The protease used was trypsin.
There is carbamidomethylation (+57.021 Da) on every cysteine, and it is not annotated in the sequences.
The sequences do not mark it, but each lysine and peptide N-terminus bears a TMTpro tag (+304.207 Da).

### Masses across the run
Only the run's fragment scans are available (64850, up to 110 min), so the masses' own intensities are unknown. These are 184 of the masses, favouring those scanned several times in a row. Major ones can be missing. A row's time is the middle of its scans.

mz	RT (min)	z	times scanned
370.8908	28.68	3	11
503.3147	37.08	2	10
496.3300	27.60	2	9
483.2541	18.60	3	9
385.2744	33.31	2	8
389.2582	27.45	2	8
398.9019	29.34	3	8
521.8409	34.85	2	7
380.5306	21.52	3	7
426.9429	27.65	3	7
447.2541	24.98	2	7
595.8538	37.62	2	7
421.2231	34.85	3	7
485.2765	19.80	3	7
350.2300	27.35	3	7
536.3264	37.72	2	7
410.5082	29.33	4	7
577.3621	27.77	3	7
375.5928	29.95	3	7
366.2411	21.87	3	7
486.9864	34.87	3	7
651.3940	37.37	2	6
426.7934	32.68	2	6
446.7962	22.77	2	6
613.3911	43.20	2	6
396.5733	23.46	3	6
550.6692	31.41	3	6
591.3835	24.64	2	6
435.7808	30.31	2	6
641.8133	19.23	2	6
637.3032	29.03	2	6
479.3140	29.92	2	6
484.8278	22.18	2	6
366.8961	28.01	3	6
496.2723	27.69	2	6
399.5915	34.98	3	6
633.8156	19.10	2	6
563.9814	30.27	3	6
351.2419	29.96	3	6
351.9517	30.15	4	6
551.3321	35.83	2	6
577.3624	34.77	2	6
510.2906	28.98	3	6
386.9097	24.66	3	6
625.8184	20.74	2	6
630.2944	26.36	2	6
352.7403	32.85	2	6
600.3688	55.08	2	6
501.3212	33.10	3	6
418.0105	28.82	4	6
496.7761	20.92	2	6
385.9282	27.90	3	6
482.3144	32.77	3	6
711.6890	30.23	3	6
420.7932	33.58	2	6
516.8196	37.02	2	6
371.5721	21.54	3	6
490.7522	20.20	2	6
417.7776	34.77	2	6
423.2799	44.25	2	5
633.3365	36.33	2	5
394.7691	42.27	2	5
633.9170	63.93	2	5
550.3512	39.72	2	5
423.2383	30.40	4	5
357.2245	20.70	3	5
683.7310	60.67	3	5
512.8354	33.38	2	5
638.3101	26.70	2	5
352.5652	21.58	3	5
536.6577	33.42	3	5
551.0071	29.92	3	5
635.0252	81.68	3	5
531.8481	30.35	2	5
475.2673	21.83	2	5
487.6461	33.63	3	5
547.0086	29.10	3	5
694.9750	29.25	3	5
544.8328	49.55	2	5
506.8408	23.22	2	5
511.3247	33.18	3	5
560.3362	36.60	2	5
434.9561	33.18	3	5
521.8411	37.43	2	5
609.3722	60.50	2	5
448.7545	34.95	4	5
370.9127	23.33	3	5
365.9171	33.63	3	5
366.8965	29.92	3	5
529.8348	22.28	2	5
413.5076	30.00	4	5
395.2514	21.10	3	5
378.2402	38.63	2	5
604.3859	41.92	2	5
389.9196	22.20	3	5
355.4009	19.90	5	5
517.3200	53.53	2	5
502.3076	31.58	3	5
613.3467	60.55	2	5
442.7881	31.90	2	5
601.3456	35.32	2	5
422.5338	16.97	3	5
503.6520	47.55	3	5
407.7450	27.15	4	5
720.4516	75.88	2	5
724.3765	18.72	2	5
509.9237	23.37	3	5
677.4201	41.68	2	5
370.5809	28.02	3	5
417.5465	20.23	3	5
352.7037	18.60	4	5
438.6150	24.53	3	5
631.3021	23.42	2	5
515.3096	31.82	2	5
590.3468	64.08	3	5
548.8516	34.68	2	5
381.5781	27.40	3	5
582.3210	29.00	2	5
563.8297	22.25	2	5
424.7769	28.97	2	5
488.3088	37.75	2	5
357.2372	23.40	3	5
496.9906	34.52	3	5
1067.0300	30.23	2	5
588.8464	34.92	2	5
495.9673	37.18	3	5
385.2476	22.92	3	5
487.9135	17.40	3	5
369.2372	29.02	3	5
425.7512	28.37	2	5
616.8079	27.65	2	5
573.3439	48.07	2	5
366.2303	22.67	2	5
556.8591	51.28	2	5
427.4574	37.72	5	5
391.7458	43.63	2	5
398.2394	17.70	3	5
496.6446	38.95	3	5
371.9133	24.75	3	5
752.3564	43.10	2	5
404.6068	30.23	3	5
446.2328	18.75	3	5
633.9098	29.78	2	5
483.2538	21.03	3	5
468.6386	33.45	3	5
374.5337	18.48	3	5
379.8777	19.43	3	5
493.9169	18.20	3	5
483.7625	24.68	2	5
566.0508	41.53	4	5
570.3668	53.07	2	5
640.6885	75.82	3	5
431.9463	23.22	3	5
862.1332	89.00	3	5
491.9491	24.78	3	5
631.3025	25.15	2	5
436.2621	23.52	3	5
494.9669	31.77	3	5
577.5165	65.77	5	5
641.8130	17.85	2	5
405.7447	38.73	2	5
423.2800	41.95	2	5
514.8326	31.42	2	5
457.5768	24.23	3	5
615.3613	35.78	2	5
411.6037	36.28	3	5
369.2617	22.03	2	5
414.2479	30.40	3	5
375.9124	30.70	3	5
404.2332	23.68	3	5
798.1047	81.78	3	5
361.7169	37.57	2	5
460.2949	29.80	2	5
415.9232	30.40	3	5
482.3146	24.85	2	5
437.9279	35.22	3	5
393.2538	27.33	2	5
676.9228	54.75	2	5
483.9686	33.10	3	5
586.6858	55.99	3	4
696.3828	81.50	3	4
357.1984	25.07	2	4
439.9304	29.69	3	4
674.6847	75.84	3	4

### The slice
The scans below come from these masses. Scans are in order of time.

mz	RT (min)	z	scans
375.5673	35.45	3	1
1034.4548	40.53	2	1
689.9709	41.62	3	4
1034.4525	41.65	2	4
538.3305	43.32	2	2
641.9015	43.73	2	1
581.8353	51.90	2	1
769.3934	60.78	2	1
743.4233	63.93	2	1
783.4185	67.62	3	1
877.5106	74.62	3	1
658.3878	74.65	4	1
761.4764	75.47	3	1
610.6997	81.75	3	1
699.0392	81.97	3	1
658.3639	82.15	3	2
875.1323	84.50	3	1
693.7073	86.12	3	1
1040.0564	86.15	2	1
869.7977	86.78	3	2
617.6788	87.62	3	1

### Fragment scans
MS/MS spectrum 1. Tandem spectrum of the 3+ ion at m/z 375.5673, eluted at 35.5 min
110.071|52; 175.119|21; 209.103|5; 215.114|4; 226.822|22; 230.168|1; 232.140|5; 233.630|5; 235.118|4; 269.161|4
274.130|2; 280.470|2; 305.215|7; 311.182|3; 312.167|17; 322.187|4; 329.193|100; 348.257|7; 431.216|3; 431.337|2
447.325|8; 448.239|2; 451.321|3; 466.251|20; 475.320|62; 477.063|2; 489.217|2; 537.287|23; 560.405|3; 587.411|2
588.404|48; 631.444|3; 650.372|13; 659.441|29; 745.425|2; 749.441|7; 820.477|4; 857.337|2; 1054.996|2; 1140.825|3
Best hit: AVLAHPGR
Assignment confidence: 0.99
Lower-ranked matches: none
Interpreted peaks: imm H at 110.071 | y1 at 175.119 | AH internal at 209.103 | y2-NH3 at 215.114 | y2 at 232.140 | y4^2 at 233.630 | HP internal at 235.118 | whole tag at 305.215 | y3-H2O at 311.182 | y3-NH3 at 312.167 | LAH internal at 322.187 | y3 at 329.193 | a1 at 348.257 | a2 at 447.325 | y4-H2O at 448.239 | y4 at 466.251 | b2 at 475.320 | y5 at 537.287 | a3 at 560.405 | b3 at 588.404 | a4 at 631.444 | y6 at 650.372 | b4 at 659.441 | y7 at 749.441

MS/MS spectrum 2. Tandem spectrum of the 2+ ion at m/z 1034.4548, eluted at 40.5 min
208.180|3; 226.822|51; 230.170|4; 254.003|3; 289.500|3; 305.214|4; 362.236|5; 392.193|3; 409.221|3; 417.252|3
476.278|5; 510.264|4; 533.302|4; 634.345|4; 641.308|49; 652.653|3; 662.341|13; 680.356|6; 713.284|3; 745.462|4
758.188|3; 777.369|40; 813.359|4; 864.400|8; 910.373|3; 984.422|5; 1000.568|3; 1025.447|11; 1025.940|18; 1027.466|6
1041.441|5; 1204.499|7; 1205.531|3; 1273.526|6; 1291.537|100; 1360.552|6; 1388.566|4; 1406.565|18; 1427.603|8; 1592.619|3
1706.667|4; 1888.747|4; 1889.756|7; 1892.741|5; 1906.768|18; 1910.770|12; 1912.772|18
Best hit: GNGEN(+0.98)SYGGNGDMTYAR
Assignment confidence: 0.99
Lower-ranked matches: none
Interpreted peaks: whole tag at 305.214 | b1 at 362.236 | y3-NH3 at 392.193 | y3 at 409.221 | b2 at 476.278 | y4 at 510.264 | b3 at 533.302 | a4 at 634.345 | y5 at 641.308 | b4 at 662.341 | b5 at 777.369 | y7 at 813.359 | b6 at 864.400 | y8-NH3 at 910.373 | y9 at 984.422 | precursor-H2O^2 at 1025.447 | precursor-NH3^2 at 1025.940 | b7 at 1027.466 | y10 at 1041.441 | y11 at 1204.499 | y12-H2O at 1273.526 | y12 at 1291.537 | y13-H2O at 1388.566 | y13 at 1406.565 | b12 at 1427.603 | y15 at 1592.619 | y16 at 1706.667

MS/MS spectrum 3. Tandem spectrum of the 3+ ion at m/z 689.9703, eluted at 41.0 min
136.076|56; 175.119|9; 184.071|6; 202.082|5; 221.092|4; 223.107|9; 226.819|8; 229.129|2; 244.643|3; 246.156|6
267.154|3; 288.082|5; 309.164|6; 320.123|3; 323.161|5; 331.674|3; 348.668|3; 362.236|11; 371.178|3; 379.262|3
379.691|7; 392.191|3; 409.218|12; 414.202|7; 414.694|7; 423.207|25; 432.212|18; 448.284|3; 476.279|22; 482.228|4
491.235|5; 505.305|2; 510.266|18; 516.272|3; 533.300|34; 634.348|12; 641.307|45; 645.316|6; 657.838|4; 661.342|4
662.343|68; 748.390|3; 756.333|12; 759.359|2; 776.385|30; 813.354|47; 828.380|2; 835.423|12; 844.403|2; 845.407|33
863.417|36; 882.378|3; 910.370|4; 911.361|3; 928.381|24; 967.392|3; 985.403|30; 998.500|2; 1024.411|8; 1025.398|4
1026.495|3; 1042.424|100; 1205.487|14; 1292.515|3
The same neutral mass as scan 2, in a different charge state and at about the same time. A modification may sit on another residue here, which would move the fragments between the two sites. Shared peaks include that scan's b1, b2, b3, b4, y3, y4, y5 and y7.
Best hit: GNGENSYGGN(+0.98)GDMTYAR
Assignment confidence: 0.99
Lower-ranked matches: none
Interpreted peaks: imm Y at 136.076 | y1 at 175.119 | NS-H2O internal at 184.071 | NS internal at 202.082 | YG internal at 221.092 | y2-NH3 at 229.129 | y2 at 246.156 | N(+0.98)GD internal at 288.082 | b1 at 362.236 | y3-NH3 at 392.191 | y3 at 409.218 | a2 at 448.284 | b2 at 476.279 | a3 at 505.305 | y4 at 510.266 | b3-NH3 at 516.272 | b3 at 533.300 | a4 at 634.348 | y5 at 641.307 | b4-NH3 at 645.316 | b4 at 662.343 | a5 at 748.390 | y6 at 756.333 | b5-NH3 at 759.359 | b5 at 776.385 | y7 at 813.354 | a6 at 835.423 | b6-H2O at 845.407 | b6 at 863.417 | y8-H2O at 910.370 | y8-NH3 at 911.361 | y8 at 928.381 | y9-H2O at 967.392 | y9 at 985.403 | y10-H2O at 1024.411 | y10-NH3 at 1025.398 | y10 at 1042.424 | y11 at 1205.487 | y12 at 1292.515

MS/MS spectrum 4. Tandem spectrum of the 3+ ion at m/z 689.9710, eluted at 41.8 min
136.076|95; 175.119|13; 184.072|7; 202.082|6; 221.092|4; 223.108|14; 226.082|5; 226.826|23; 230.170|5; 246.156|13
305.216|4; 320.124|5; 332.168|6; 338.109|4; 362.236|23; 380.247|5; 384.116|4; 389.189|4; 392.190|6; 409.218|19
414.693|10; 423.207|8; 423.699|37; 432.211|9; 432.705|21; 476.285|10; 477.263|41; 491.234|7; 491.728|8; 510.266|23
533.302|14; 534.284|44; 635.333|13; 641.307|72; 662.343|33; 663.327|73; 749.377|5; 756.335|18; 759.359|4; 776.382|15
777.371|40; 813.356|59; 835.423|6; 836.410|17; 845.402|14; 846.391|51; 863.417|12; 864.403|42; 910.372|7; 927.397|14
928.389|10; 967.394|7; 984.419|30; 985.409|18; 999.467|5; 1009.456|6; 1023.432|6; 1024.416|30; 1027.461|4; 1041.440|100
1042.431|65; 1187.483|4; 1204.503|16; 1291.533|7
The same precursor as scan 3. A modification may sit on another residue here, which would move the fragments between the two sites. Recurring here: scan 3's b1, y1, y2, y3, y4, y5, y6 and y7.
Best hit: GN(+0.98)GENSYGGNGDMTYAR
Assignment confidence: 0.98
Lower-ranked matches: none
Interpreted peaks: imm Y at 136.076 | y1 at 175.119 | NS-H2O internal at 184.072 | NS internal at 202.082 | YG internal at 221.092 | y2 at 246.156 | whole tag at 305.216 | b1 at 362.236 | y3-NH3 at 392.190 | y3 at 409.218 | b2 at 477.263 | y4 at 510.266 | b3 at 534.284 | a4 at 635.333 | y5 at 641.307 | b4 at 663.327 | a5 at 749.377 | y6 at 756.335 | b5-H2O at 759.359 | b5 at 777.371 | y7 at 813.356 | a6 at 836.410 | b6-H2O at 846.391 | b6 at 864.403 | y8-NH3 at 910.372 | y8 at 927.397 | y9-NH3 at 967.394 | y9 at 984.419 | a7 at 999.467 | b7-H2O at 1009.456 | y10-H2O at 1023.432 | y10-NH3 at 1024.416 | b7 at 1027.461 | y10 at 1041.440 | y11-NH3 at 1187.483 | y11 at 1204.503 | y12 at 1291.533

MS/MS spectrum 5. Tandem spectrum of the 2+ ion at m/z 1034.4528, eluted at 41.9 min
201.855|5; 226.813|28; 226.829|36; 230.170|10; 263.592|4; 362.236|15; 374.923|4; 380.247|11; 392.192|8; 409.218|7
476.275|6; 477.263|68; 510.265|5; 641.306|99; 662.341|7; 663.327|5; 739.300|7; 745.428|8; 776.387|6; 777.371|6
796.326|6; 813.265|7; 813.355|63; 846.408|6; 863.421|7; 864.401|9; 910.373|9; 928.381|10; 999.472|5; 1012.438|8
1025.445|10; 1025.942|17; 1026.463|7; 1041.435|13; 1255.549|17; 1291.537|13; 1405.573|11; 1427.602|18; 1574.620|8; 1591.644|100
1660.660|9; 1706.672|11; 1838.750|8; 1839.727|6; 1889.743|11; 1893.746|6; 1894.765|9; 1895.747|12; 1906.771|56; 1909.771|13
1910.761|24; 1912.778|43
Same neutral mass as scan 4, in a different charge state and at about the same time. Shared peaks include scan 4's b5, b6, y3, y4, y5, y7, y10 and y12.
Best hit: GN(+0.98)GENSYGGNGDMTYAR
Assignment confidence: 0.99
Lower-ranked matches: none
Interpreted peaks: b1 at 362.236 | y3-NH3 at 392.192 | y3 at 409.218 | b2 at 477.263 | y4 at 510.265 | y5 at 641.306 | b4 at 663.327 | b5 at 777.371 | y15^2 at 796.326 | y7 at 813.355 | b6 at 864.401 | y8-NH3 at 910.373 | precursor-H2O^2 at 1025.445 | precursor-NH3^2 at 1025.942 | y10 at 1041.435 | b10 at 1255.549 | y12 at 1291.537 | y13 at 1405.573 | b12 at 1427.602 | y15-NH3 at 1574.620 | y15 at 1591.644 | y16 at 1706.672

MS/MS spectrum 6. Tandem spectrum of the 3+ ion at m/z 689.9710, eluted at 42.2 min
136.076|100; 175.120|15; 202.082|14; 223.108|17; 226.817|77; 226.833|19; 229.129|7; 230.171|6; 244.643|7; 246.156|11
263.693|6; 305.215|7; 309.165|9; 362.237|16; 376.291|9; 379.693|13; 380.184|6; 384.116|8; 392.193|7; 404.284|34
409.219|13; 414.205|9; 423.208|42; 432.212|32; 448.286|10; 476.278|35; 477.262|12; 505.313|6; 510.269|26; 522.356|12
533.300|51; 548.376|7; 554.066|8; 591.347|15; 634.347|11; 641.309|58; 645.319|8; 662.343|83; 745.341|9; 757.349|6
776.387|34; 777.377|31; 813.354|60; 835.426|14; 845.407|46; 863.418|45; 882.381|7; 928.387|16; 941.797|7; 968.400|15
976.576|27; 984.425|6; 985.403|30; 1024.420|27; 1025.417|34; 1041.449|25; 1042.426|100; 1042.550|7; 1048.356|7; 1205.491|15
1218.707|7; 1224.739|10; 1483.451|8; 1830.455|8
Same precursor as scan 4 and at about the same time. A modification may sit on another residue here, which would move the fragments between the two sites. Recurring here: that scan's b1, y1, y2, y3, y4, y5 and y7.
Best hit: GNGENSYGGN(+0.98)GDMTYAR
Assignment confidence: 0.99
Lower-ranked matches: none
Interpreted peaks: imm Y at 136.076 | y1 at 175.120 | NS internal at 202.082 | y2-NH3 at 229.129 | y2 at 246.156 | whole tag at 305.215 | b1 at 362.237 | y3-NH3 at 392.193 | y3 at 409.219 | a2 at 448.286 | b2 at 476.278 | y4 at 510.269 | b3 at 533.300 | a4 at 634.347 | y5 at 641.309 | b4-NH3 at 645.319 | b4 at 662.343 | b5 at 776.387 | y7 at 813.354 | a6 at 835.426 | b6-H2O at 845.407 | b6 at 863.418 | y8 at 928.387 | y9 at 985.403 | y10-H2O at 1024.420 | y10-H2O M+1 at 1025.417 | y10 at 1042.426 | y11 at 1205.491

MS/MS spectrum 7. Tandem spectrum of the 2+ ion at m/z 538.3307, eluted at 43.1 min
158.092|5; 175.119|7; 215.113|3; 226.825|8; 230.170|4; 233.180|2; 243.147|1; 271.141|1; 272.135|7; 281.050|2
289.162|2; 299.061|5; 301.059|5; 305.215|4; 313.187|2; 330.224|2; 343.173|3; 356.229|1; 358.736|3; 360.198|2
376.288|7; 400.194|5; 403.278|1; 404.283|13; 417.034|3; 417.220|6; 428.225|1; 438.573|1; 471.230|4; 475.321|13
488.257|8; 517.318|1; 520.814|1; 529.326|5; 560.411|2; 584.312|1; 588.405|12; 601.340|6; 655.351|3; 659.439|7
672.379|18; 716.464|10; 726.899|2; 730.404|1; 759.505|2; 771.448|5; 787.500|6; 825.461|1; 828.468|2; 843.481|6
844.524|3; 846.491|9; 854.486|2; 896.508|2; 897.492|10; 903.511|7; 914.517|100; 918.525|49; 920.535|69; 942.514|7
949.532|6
Best hit: VAIAGAGGR
Assignment confidence: 0.99
Lower-ranked matches: none
Interpreted peaks: y1-NH3 at 158.092 | y1 at 175.119 | y2-NH3 at 215.113 | y3-NH3 at 272.135 | y3 at 289.162 | whole tag at 305.215 | AIAG internal at 313.187 | y4-NH3 at 343.173 | y4 at 360.198 | a1 at 376.288 | y5-NH3 at 400.194 | b1 at 404.283 | y5 at 417.220 | y6-NH3 at 471.230 | b2 at 475.321 | y6 at 488.257 | precursor-H2O^2 at 529.326 | a3 at 560.411 | y7-NH3 at 584.312 | b3 at 588.405 | y7 at 601.340 | y8-NH3 at 655.351 | b4 at 659.439 | y8 at 672.379 | b5 at 716.464 | a6 at 759.505 | b6 at 787.500 | b7 at 844.524

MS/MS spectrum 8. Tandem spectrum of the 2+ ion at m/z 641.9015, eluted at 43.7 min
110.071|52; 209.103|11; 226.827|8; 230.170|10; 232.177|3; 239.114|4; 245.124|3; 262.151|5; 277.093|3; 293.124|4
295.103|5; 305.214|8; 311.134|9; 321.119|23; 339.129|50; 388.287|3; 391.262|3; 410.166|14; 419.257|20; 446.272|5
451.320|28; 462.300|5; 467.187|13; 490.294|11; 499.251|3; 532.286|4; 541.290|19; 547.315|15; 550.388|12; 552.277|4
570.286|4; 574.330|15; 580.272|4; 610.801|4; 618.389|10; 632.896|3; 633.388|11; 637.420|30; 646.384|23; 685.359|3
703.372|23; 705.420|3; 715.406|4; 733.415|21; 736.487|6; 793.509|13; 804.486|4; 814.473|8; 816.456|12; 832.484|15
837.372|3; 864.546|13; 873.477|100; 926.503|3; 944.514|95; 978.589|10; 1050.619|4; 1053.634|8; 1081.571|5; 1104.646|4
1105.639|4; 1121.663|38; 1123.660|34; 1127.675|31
Best hit: NAGVSVK
Assignment confidence: 0.99
Lower-ranked matches: none
Interpreted peaks: whole tag at 305.214 | a1 at 391.262 | b1 at 419.257 | y1 at 451.320 | a2 at 462.300 | b2 at 490.294 | b3 at 547.315 | y2 at 550.388 | a4 at 618.389 | precursor-H2O^2 at 632.896 | precursor-NH3^2 at 633.388 | y3 at 637.420 | b4 at 646.384 | a5 at 705.420 | b5-H2O at 715.406 | b5 at 733.415 | y4 at 736.487 | y5 at 793.509 | a6 at 804.486 | b6-H2O at 814.473 | b6 at 832.484 | y6 at 864.546

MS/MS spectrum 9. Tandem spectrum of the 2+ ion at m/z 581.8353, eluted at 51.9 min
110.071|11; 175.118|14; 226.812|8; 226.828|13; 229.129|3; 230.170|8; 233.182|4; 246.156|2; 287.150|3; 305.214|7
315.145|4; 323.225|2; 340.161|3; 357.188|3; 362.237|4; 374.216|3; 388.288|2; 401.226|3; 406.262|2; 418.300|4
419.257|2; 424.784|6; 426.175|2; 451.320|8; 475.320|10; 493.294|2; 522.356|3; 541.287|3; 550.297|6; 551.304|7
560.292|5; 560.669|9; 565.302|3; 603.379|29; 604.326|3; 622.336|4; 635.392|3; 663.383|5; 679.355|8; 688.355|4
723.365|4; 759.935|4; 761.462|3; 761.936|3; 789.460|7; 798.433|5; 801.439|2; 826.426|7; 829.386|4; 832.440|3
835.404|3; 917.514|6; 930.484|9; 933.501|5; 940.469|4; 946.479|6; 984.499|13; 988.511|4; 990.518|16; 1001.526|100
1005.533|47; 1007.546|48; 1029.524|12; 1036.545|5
Best hit: GLQWQAR
Assignment confidence: 0.99
Lower-ranked matches: none
Interpreted peaks: y1 at 175.118 | y2-NH3 at 229.129 | y2 at 246.156 | whole tag at 305.214 | y3-NH3 at 357.188 | b1 at 362.237 | y3 at 374.216 | y6^2 at 401.226 | b2 at 475.320 | y4 at 560.292 | b3 at 603.379 | y5 at 688.355 | a4 at 761.462 | b4 at 789.460 | y6 at 801.439 | b5 at 917.514

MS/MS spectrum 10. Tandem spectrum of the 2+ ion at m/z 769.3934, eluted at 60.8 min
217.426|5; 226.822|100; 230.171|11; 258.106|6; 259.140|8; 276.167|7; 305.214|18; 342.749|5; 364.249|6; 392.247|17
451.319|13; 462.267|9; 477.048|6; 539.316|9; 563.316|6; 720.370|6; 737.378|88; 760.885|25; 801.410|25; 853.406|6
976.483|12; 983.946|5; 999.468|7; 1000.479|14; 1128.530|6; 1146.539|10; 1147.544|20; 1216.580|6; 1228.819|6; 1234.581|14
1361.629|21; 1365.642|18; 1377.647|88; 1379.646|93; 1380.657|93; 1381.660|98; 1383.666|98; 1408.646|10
Best hit: SFFDSSTSVTR
Assignment confidence: 0.99
Lower-ranked matches: none
Interpreted peaks: y2-NH3 at 259.140 | y2 at 276.167 | whole tag at 305.214 | a1 at 364.249 | b1 at 392.247 | y4 at 462.267 | b2 at 539.316 | y5 at 563.316 | y7 at 737.378 | precursor-NH3^2 at 760.885 | b4 at 801.410 | y9 at 999.468 | y10-H2O at 1128.530 | y10 at 1146.539

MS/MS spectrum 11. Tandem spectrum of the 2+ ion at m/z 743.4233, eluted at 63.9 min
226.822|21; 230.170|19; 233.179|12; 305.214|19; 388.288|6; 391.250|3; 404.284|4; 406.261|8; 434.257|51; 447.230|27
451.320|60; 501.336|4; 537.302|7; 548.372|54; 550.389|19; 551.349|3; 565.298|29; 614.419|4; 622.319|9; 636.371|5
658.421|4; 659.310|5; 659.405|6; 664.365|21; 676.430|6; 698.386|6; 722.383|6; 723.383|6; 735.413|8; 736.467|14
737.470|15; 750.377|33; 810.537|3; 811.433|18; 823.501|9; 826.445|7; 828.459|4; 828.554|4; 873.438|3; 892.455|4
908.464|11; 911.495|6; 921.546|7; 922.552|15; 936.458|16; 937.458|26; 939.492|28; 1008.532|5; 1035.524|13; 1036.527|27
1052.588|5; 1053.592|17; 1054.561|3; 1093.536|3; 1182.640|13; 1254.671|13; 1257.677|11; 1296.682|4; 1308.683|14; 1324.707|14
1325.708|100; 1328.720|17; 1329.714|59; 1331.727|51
Best hit: EMGQWVK
Assignment confidence: 0.99
Lower-ranked matches: none
Interpreted peaks: whole tag at 305.214 | a1 at 406.261 | b1 at 434.257 | y1 at 451.320 | a2 at 537.302 | y2 at 550.389 | b2 at 565.298 | b3 at 622.319 | a4 at 722.383 | y3 at 736.467 | b4 at 750.377 | a5 at 908.464 | y5 at 921.546 | b5 at 936.458 | b6 at 1035.524 | y6 at 1052.588

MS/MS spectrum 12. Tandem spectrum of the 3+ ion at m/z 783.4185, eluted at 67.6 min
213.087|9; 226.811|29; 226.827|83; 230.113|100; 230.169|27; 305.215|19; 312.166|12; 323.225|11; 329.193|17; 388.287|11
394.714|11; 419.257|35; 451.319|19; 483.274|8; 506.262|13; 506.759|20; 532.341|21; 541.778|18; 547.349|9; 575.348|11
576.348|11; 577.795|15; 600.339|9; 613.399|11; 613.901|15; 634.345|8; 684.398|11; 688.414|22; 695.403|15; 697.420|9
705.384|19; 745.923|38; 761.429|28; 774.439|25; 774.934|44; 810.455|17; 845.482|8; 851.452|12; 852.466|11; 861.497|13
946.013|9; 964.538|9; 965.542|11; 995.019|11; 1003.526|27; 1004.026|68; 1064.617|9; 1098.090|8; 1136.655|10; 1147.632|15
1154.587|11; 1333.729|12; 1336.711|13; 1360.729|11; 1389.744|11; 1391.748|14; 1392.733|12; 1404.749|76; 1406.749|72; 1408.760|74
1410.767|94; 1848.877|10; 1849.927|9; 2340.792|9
Best hit: NLYTFKN(+0.98)QASNDLPN
Assignment confidence: 0.95
Lower-ranked matches: none
Interpreted peaks: y2-NH3 at 213.087 | y2 at 230.113 | whole tag at 305.215 | b1 at 419.257 | b2 at 532.341 | b6^2 at 688.414 | b3 at 695.403 | b7^2 at 745.923 | b9^2 at 845.482 | b11^2 at 946.013 | b12-NH3^2 at 995.019 | b12^2 at 1003.526

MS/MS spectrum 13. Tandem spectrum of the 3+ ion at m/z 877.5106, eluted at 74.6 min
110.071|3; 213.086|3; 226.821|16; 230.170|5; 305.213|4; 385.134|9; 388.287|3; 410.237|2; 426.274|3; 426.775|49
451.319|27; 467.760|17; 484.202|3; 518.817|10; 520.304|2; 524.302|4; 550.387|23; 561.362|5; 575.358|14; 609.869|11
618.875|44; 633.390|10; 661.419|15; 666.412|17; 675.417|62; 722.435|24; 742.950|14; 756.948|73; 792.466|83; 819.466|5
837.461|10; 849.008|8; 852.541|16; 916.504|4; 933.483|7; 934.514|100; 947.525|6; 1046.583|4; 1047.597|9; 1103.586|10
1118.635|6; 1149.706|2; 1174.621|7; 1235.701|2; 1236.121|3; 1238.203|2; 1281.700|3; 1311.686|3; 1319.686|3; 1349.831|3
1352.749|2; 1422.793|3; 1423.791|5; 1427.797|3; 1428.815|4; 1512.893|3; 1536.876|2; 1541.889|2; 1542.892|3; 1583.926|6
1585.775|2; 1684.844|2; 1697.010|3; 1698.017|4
Best hit: KDPSLSLYAIPDGDVK
Assignment confidence: 0.99
Lower-ranked matches: none
Interpreted peaks: DP internal at 213.086 | whole tag at 305.213 | PDGD internal at 385.134 | b2^2 at 426.775 | y1 at 451.319 | y6^2 at 467.760 | PDGDV internal at 484.202 | b4^2 at 518.817 | y7^2 at 524.302 | y2 at 550.387 | b5^2 at 575.358 | b6-H2O^2 at 609.869 | b6^2 at 618.875 | b7-H2O^2 at 666.412 | b7^2 at 675.417 | y4 at 722.435 | b8^2 at 756.948 | b9^2 at 792.466 | y5 at 837.461 | b10^2 at 849.008 | b2 at 852.541 | y6-H2O at 916.504 | y6 at 934.514 | y7 at 1047.597 | y8 at 1118.635 | b5 at 1149.706 | y9 at 1281.700 | b7 at 1349.831 | b8 at 1512.893 | b9 at 1583.926 | b10 at 1697.010 | b10 M+1 at 1698.017
Probably co-isolated: NTLWQVGTDHAGIATQMVVER (3+), giving b2 at 520.304 | b3 at 633.390 | b4 at 819.466 | y8 at 933.483 | b5 at 947.525 | y10 at 1103.586 | y11 at 1174.621 | y12 at 1311.686 | b9 at 1319.686

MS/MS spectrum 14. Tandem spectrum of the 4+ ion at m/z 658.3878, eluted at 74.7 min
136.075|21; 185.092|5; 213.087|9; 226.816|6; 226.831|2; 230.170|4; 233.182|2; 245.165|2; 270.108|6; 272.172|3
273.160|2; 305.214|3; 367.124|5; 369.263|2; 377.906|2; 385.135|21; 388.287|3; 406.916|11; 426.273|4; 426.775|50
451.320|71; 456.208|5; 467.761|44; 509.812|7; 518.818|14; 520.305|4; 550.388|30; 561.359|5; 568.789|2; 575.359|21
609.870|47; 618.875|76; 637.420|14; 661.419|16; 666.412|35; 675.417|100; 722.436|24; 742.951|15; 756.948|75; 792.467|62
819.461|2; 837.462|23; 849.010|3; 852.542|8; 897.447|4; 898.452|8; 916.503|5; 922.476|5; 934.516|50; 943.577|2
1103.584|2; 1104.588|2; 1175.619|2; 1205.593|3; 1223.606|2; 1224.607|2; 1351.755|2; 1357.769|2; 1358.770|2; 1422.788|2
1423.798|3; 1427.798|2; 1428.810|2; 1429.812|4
The same neutral mass as scan 13, at another charge and at about the same time. Recurring here: that scan's b9^2, b10^2, y1, y2, y4, y5, y6 and y6^2.
Best hit: KDPSLSLYAIPDGDVK
Assignment confidence: 0.99
Lower-ranked matches: none
Interpreted peaks: imm Y at 136.075 | PS internal at 185.092 | DP internal at 213.087 | PDG internal at 270.108 | whole tag at 305.214 | b1^2 at 369.263 | PDGD internal at 385.135 | b2^2 at 426.775 | y1 at 451.320 | y6^2 at 467.761 | b4-H2O^2 at 509.812 | b4^2 at 518.818 | y2 at 550.388 | b5^2 at 575.359 | b6-H2O^2 at 609.870 | b6^2 at 618.875 | b7-H2O^2 at 666.412 | b7^2 at 675.417 | y4 at 722.436 | b8^2 at 756.948 | b9^2 at 792.467 | y5 at 837.462 | b10^2 at 849.010 | b2 at 852.542 | y6-H2O at 916.503 | y6 at 934.516

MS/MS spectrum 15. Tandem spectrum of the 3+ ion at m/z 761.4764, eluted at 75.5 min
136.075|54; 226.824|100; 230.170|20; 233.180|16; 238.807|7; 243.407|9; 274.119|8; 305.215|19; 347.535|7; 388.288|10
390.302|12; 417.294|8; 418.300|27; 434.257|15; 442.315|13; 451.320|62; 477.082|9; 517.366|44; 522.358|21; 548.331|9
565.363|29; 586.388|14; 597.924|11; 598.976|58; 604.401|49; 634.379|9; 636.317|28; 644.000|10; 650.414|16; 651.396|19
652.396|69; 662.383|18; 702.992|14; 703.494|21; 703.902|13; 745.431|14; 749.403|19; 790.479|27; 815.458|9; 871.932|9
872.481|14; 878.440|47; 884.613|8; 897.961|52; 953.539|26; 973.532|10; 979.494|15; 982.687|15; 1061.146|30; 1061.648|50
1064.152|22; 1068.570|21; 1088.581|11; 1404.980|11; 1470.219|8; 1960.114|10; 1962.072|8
Best hit: ESDIEPLIVVKK
Assignment confidence: 0.99
Lower-ranked matches: none
Interpreted peaks: whole tag at 305.215 | b1 at 434.257 | y2^2 at 442.315 | y1 at 451.320 | y5^2 at 597.924 | b3 at 636.317 | y7^2 at 702.992 | y7^2 M+1 at 703.494 | b4 at 749.403 | b5 at 878.440 | y3 at 982.687 | b7 at 1088.581 | y7 at 1404.980

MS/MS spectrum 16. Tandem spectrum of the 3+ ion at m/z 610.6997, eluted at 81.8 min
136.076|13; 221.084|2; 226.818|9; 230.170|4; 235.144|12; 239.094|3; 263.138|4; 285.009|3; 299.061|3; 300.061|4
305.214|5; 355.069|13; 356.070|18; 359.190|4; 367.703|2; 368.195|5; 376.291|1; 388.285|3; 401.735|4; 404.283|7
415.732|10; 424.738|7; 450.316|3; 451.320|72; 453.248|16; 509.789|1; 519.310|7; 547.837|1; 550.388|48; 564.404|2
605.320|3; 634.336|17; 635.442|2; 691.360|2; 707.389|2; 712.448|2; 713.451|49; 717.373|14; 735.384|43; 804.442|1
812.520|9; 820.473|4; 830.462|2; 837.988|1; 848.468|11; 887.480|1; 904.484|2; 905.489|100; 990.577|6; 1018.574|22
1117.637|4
Best hit: VDDTLGLVYVK
Assignment confidence: 0.99
Lower-ranked matches: none
Interpreted peaks: imm Y at 136.076 | VY-CO internal at 235.144 | VY internal at 263.138 | whole tag at 305.214 | a1 at 376.291 | b1 at 404.283 | y1 at 451.320 | b2 at 519.310 | y2 at 550.388 | b3 at 634.336 | a4 at 707.389 | y3 at 713.451 | b4-H2O at 717.373 | b4 at 735.384 | y4 at 812.520 | a5 at 820.473 | b5-H2O at 830.462 | b5 at 848.468 | b6-H2O at 887.480 | b6 at 905.489 | a7 at 990.577 | b7 at 1018.574 | b8 at 1117.637

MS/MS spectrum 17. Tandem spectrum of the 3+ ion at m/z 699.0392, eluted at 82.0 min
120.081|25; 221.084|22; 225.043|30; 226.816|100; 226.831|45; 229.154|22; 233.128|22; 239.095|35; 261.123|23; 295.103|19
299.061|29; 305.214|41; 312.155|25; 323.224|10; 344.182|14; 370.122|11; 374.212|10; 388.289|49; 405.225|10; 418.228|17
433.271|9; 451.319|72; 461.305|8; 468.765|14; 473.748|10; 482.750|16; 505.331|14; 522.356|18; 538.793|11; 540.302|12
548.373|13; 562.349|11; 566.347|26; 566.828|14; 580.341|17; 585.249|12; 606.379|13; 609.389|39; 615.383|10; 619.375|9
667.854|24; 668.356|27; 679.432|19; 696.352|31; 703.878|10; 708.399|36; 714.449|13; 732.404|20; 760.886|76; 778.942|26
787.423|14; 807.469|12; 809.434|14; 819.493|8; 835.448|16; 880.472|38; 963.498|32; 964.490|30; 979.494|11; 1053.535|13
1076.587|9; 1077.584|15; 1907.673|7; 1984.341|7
Best hit: FDEIAFNAGM(+15.99)LDK
Assignment confidence: 0.99
Lower-ranked matches: none
Interpreted peaks: imm F at 120.081 | whole tag at 305.214 | y4-NH3^2 at 405.225 | y1 at 451.319 | y6-H2O^2 at 468.765 | y2 at 566.347 | a3 at 668.356 | y3 at 679.432 | b3 at 696.352 | b4 at 809.434 | y5-CH4SO at 819.493 | b5 at 880.472
Probably co-isolated: AGFQVMDAKPVDPL (3+), giving y2 at 229.154 | y3 at 344.182 | b2 at 433.271 | y5 at 540.302 | b3 at 580.341 | b4 at 708.399 | b5 at 807.469 | b7 at 1053.535

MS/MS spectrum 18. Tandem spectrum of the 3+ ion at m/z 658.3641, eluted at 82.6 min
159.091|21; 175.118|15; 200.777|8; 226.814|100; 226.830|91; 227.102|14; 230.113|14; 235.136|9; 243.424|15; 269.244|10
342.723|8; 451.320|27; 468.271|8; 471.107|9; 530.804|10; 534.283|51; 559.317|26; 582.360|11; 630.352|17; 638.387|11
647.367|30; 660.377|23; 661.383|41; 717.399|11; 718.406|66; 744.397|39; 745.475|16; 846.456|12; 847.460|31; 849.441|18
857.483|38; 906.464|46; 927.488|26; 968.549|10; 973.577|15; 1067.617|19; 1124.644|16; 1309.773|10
Best hit: NDIAMGPLINAAALER
Assignment confidence: 0.99
Lower-ranked matches: none
Interpreted peaks: y1 at 175.118 | b2 at 534.283 | y5 at 559.317 | y6 at 630.352 | b3 at 647.367 | b4 at 718.406 | y7 at 744.397 | b5 at 849.441 | y8 at 857.483 | b6 at 906.464 | y10 at 1067.617 | y11 at 1124.644

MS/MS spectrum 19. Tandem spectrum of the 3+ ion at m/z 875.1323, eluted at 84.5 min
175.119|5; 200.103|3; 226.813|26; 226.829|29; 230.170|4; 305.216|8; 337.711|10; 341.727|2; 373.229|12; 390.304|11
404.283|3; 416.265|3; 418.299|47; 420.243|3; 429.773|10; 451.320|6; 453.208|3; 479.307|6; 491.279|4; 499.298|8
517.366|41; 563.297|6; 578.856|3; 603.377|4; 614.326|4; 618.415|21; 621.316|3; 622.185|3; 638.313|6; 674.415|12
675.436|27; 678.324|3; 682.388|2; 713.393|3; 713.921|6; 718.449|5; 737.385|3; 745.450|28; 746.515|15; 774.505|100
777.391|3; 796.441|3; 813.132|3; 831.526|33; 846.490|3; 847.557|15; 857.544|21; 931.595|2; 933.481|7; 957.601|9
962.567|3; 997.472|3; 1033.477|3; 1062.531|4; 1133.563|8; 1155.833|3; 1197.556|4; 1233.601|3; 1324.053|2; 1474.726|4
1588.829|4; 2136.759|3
Best hit: QVAAALVQAGNVAEGYVN(+0.98)GM(+15.99)LAR
Assignment confidence: 0.90
Lower-ranked matches: none
Interpreted peaks: y1 at 175.119 | whole tag at 305.216 | y5-CH4SO at 499.298 | y5 at 563.297 | b3 at 603.377 | y6-CH4SO at 614.326 | b4 at 674.415 | y6 at 678.324 | y7-CH4SO at 713.393 | b5 at 745.450 | y7 at 777.391 | y9-CH4SO at 933.481 | b7 at 957.601 | y9 at 997.472 | y11-CH4SO at 1133.563 | y11 at 1197.556 | y15-CH4SO at 1474.726

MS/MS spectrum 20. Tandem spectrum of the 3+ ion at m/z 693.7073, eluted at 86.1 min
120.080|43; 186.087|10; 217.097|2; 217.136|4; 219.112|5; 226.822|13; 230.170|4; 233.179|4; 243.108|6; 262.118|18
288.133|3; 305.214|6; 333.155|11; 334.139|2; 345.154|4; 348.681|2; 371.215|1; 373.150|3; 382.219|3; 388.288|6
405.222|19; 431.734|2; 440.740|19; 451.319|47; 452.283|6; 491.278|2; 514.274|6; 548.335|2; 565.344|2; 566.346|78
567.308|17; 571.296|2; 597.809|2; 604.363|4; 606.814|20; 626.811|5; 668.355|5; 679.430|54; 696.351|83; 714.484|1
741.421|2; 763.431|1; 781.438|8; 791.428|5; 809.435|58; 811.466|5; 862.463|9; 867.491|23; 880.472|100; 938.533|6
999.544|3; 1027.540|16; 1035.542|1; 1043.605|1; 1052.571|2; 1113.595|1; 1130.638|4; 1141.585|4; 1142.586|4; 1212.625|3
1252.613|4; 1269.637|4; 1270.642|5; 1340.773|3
Relative to scan 17, this peptide measures about 16.00 Da lighter. Shared peaks include that scan's b3, b4, b5, y1, y2 and y3.
Best hit: FDEIAFNAGMLDK
Assignment confidence: 0.99
Lower-ranked matches: none
Interpreted peaks: imm F at 120.080 | NA internal at 186.087 | AF internal at 219.112 | NAG internal at 243.108 | FN internal at 262.118 | whole tag at 305.214 | AFN internal at 333.155 | y1 at 451.319 | b1 at 452.283 | y2-H2O at 548.335 | y2 at 566.346 | b2 at 567.308 | a3 at 668.355 | y3 at 679.430 | b3 at 696.351 | a4 at 781.438 | b4-H2O at 791.428 | b4 at 809.435 | b5-H2O at 862.463 | y5 at 867.491 | b5 at 880.472 | y6 at 938.533 | a6 at 999.544 | b6 at 1027.540 | y7-NH3 at 1035.542 | y7 at 1052.571 | a7 at 1113.595 | b7 at 1141.585 | b7 M+1 at 1142.586 | b8 at 1212.625 | b9-NH3 at 1252.613 | b9 at 1269.637 | b9 M+1 at 1270.642

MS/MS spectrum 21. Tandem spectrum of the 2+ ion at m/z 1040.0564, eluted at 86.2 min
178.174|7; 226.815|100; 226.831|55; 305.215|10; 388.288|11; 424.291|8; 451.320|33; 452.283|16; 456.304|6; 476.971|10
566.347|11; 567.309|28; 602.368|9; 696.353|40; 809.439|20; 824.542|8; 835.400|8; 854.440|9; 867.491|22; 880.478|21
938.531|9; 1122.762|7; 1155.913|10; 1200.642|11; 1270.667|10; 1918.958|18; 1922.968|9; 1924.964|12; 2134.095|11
The same neutral mass as scan 20, at another charge and at about the same time. The peaks in common include scan 20's b2, b3, b4, b5, y1, y2, y5 and y6.
Best hit: FDEIAFNAGMLDK
Assignment confidence: 0.99
Lower-ranked matches: none
Interpreted peaks: whole tag at 305.215 | a1 at 424.291 | y1 at 451.320 | b1 at 452.283 | y2 at 566.347 | b2 at 567.309 | b3 at 696.353 | b4 at 809.439 | y5 at 867.491 | b5 at 880.478 | y6 at 938.531 | y9 at 1270.667

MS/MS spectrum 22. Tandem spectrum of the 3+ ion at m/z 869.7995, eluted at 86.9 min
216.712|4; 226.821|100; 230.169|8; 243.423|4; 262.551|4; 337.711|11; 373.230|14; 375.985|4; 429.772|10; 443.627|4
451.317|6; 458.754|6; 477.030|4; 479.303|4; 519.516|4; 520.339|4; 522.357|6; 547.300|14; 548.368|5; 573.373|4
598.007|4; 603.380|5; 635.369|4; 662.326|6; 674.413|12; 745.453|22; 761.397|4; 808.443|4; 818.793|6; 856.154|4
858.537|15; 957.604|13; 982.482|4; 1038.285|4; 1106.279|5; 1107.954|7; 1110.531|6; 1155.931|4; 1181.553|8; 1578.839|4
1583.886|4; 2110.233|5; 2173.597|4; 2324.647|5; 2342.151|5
Against scan 19, this peptide measures about 16.00 Da lighter. Shared peaks include scan 19's b3, b4, b5 and b7. Shifted by that mass: that scan's y5 to 547.300, y6 to 662.326, y7 to 761.397, y11 to 1181.553.
Best hit: QVAAALVQAGNVAEGYVN(+0.98)GMLAR
Assignment confidence: 0.90
Lower-ranked matches: none
Interpreted peaks: y5 at 547.300 | b3 at 603.380 | y6 at 662.326 | b4 at 674.413 | b5 at 745.453 | y7 at 761.397 | b6 at 858.537 | b7 at 957.604 | y10 at 1110.531 | y11 at 1181.553

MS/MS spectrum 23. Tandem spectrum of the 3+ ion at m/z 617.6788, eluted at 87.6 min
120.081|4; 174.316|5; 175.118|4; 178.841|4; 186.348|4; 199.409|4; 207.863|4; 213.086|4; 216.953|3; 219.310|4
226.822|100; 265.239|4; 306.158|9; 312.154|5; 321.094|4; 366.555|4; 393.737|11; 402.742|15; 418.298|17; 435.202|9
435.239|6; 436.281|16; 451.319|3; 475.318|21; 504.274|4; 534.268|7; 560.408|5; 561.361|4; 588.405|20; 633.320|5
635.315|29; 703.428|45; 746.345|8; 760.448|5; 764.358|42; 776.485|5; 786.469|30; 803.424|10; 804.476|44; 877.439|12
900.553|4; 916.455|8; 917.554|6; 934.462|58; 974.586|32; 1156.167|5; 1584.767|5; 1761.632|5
Best hit: LGLDTLGIETVERM
Assignment confidence: 0.99
Lower-ranked matches: none
Interpreted peaks: y2 at 306.158 | b1 at 418.298 | y3 at 435.202 | b2 at 475.318 | y4 at 534.268 | a3 at 560.408 | b3 at 588.405 | y5 at 635.315 | b4 at 703.428 | y6-H2O at 746.345 | y6 at 764.358 | a5 at 776.485 | b5-H2O at 786.469 | b5 at 804.476 | y7 at 877.439 | y8-H2O at 916.455 | b6 at 917.554 | y8 at 934.462 | b7 at 974.586

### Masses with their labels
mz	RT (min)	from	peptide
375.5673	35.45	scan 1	AVLAHPGR
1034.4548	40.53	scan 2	GNGEN(+0.98)SYGGNGDMTYAR
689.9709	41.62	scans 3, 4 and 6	GNGENSYGGN(+0.98)GDMTYAR
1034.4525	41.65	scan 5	GN(+0.98)GENSYGGNGDMTYAR
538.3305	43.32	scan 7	VAIAGAGGR
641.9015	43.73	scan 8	NAGVSVK
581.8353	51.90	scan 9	GLQWQAR
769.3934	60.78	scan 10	SFFDSSTSVTR
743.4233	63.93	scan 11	EMGQWVK
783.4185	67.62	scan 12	NLYTFKN(+0.98)QASNDLPN
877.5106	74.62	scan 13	KDPSLSLYAIPDGDVK
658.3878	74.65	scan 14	KDPSLSLYAIPDGDVK
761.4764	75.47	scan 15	ESDIEPLIVVKK
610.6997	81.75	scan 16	VDDTLGLVYVK
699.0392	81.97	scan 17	FDEIAFNAGM(+15.99)LDK
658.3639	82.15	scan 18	NDIAMGPLINAAALER
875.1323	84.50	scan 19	QVAAALVQAGNVAEGYVN(+0.98)GM(+15.99)LAR
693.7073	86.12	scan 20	FDEIAFNAGMLDK
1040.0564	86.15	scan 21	FDEIAFNAGMLDK
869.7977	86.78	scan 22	QVAAALVQAGNVAEGYVN(+0.98)GMLAR
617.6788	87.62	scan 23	LGLDTLGIETVERM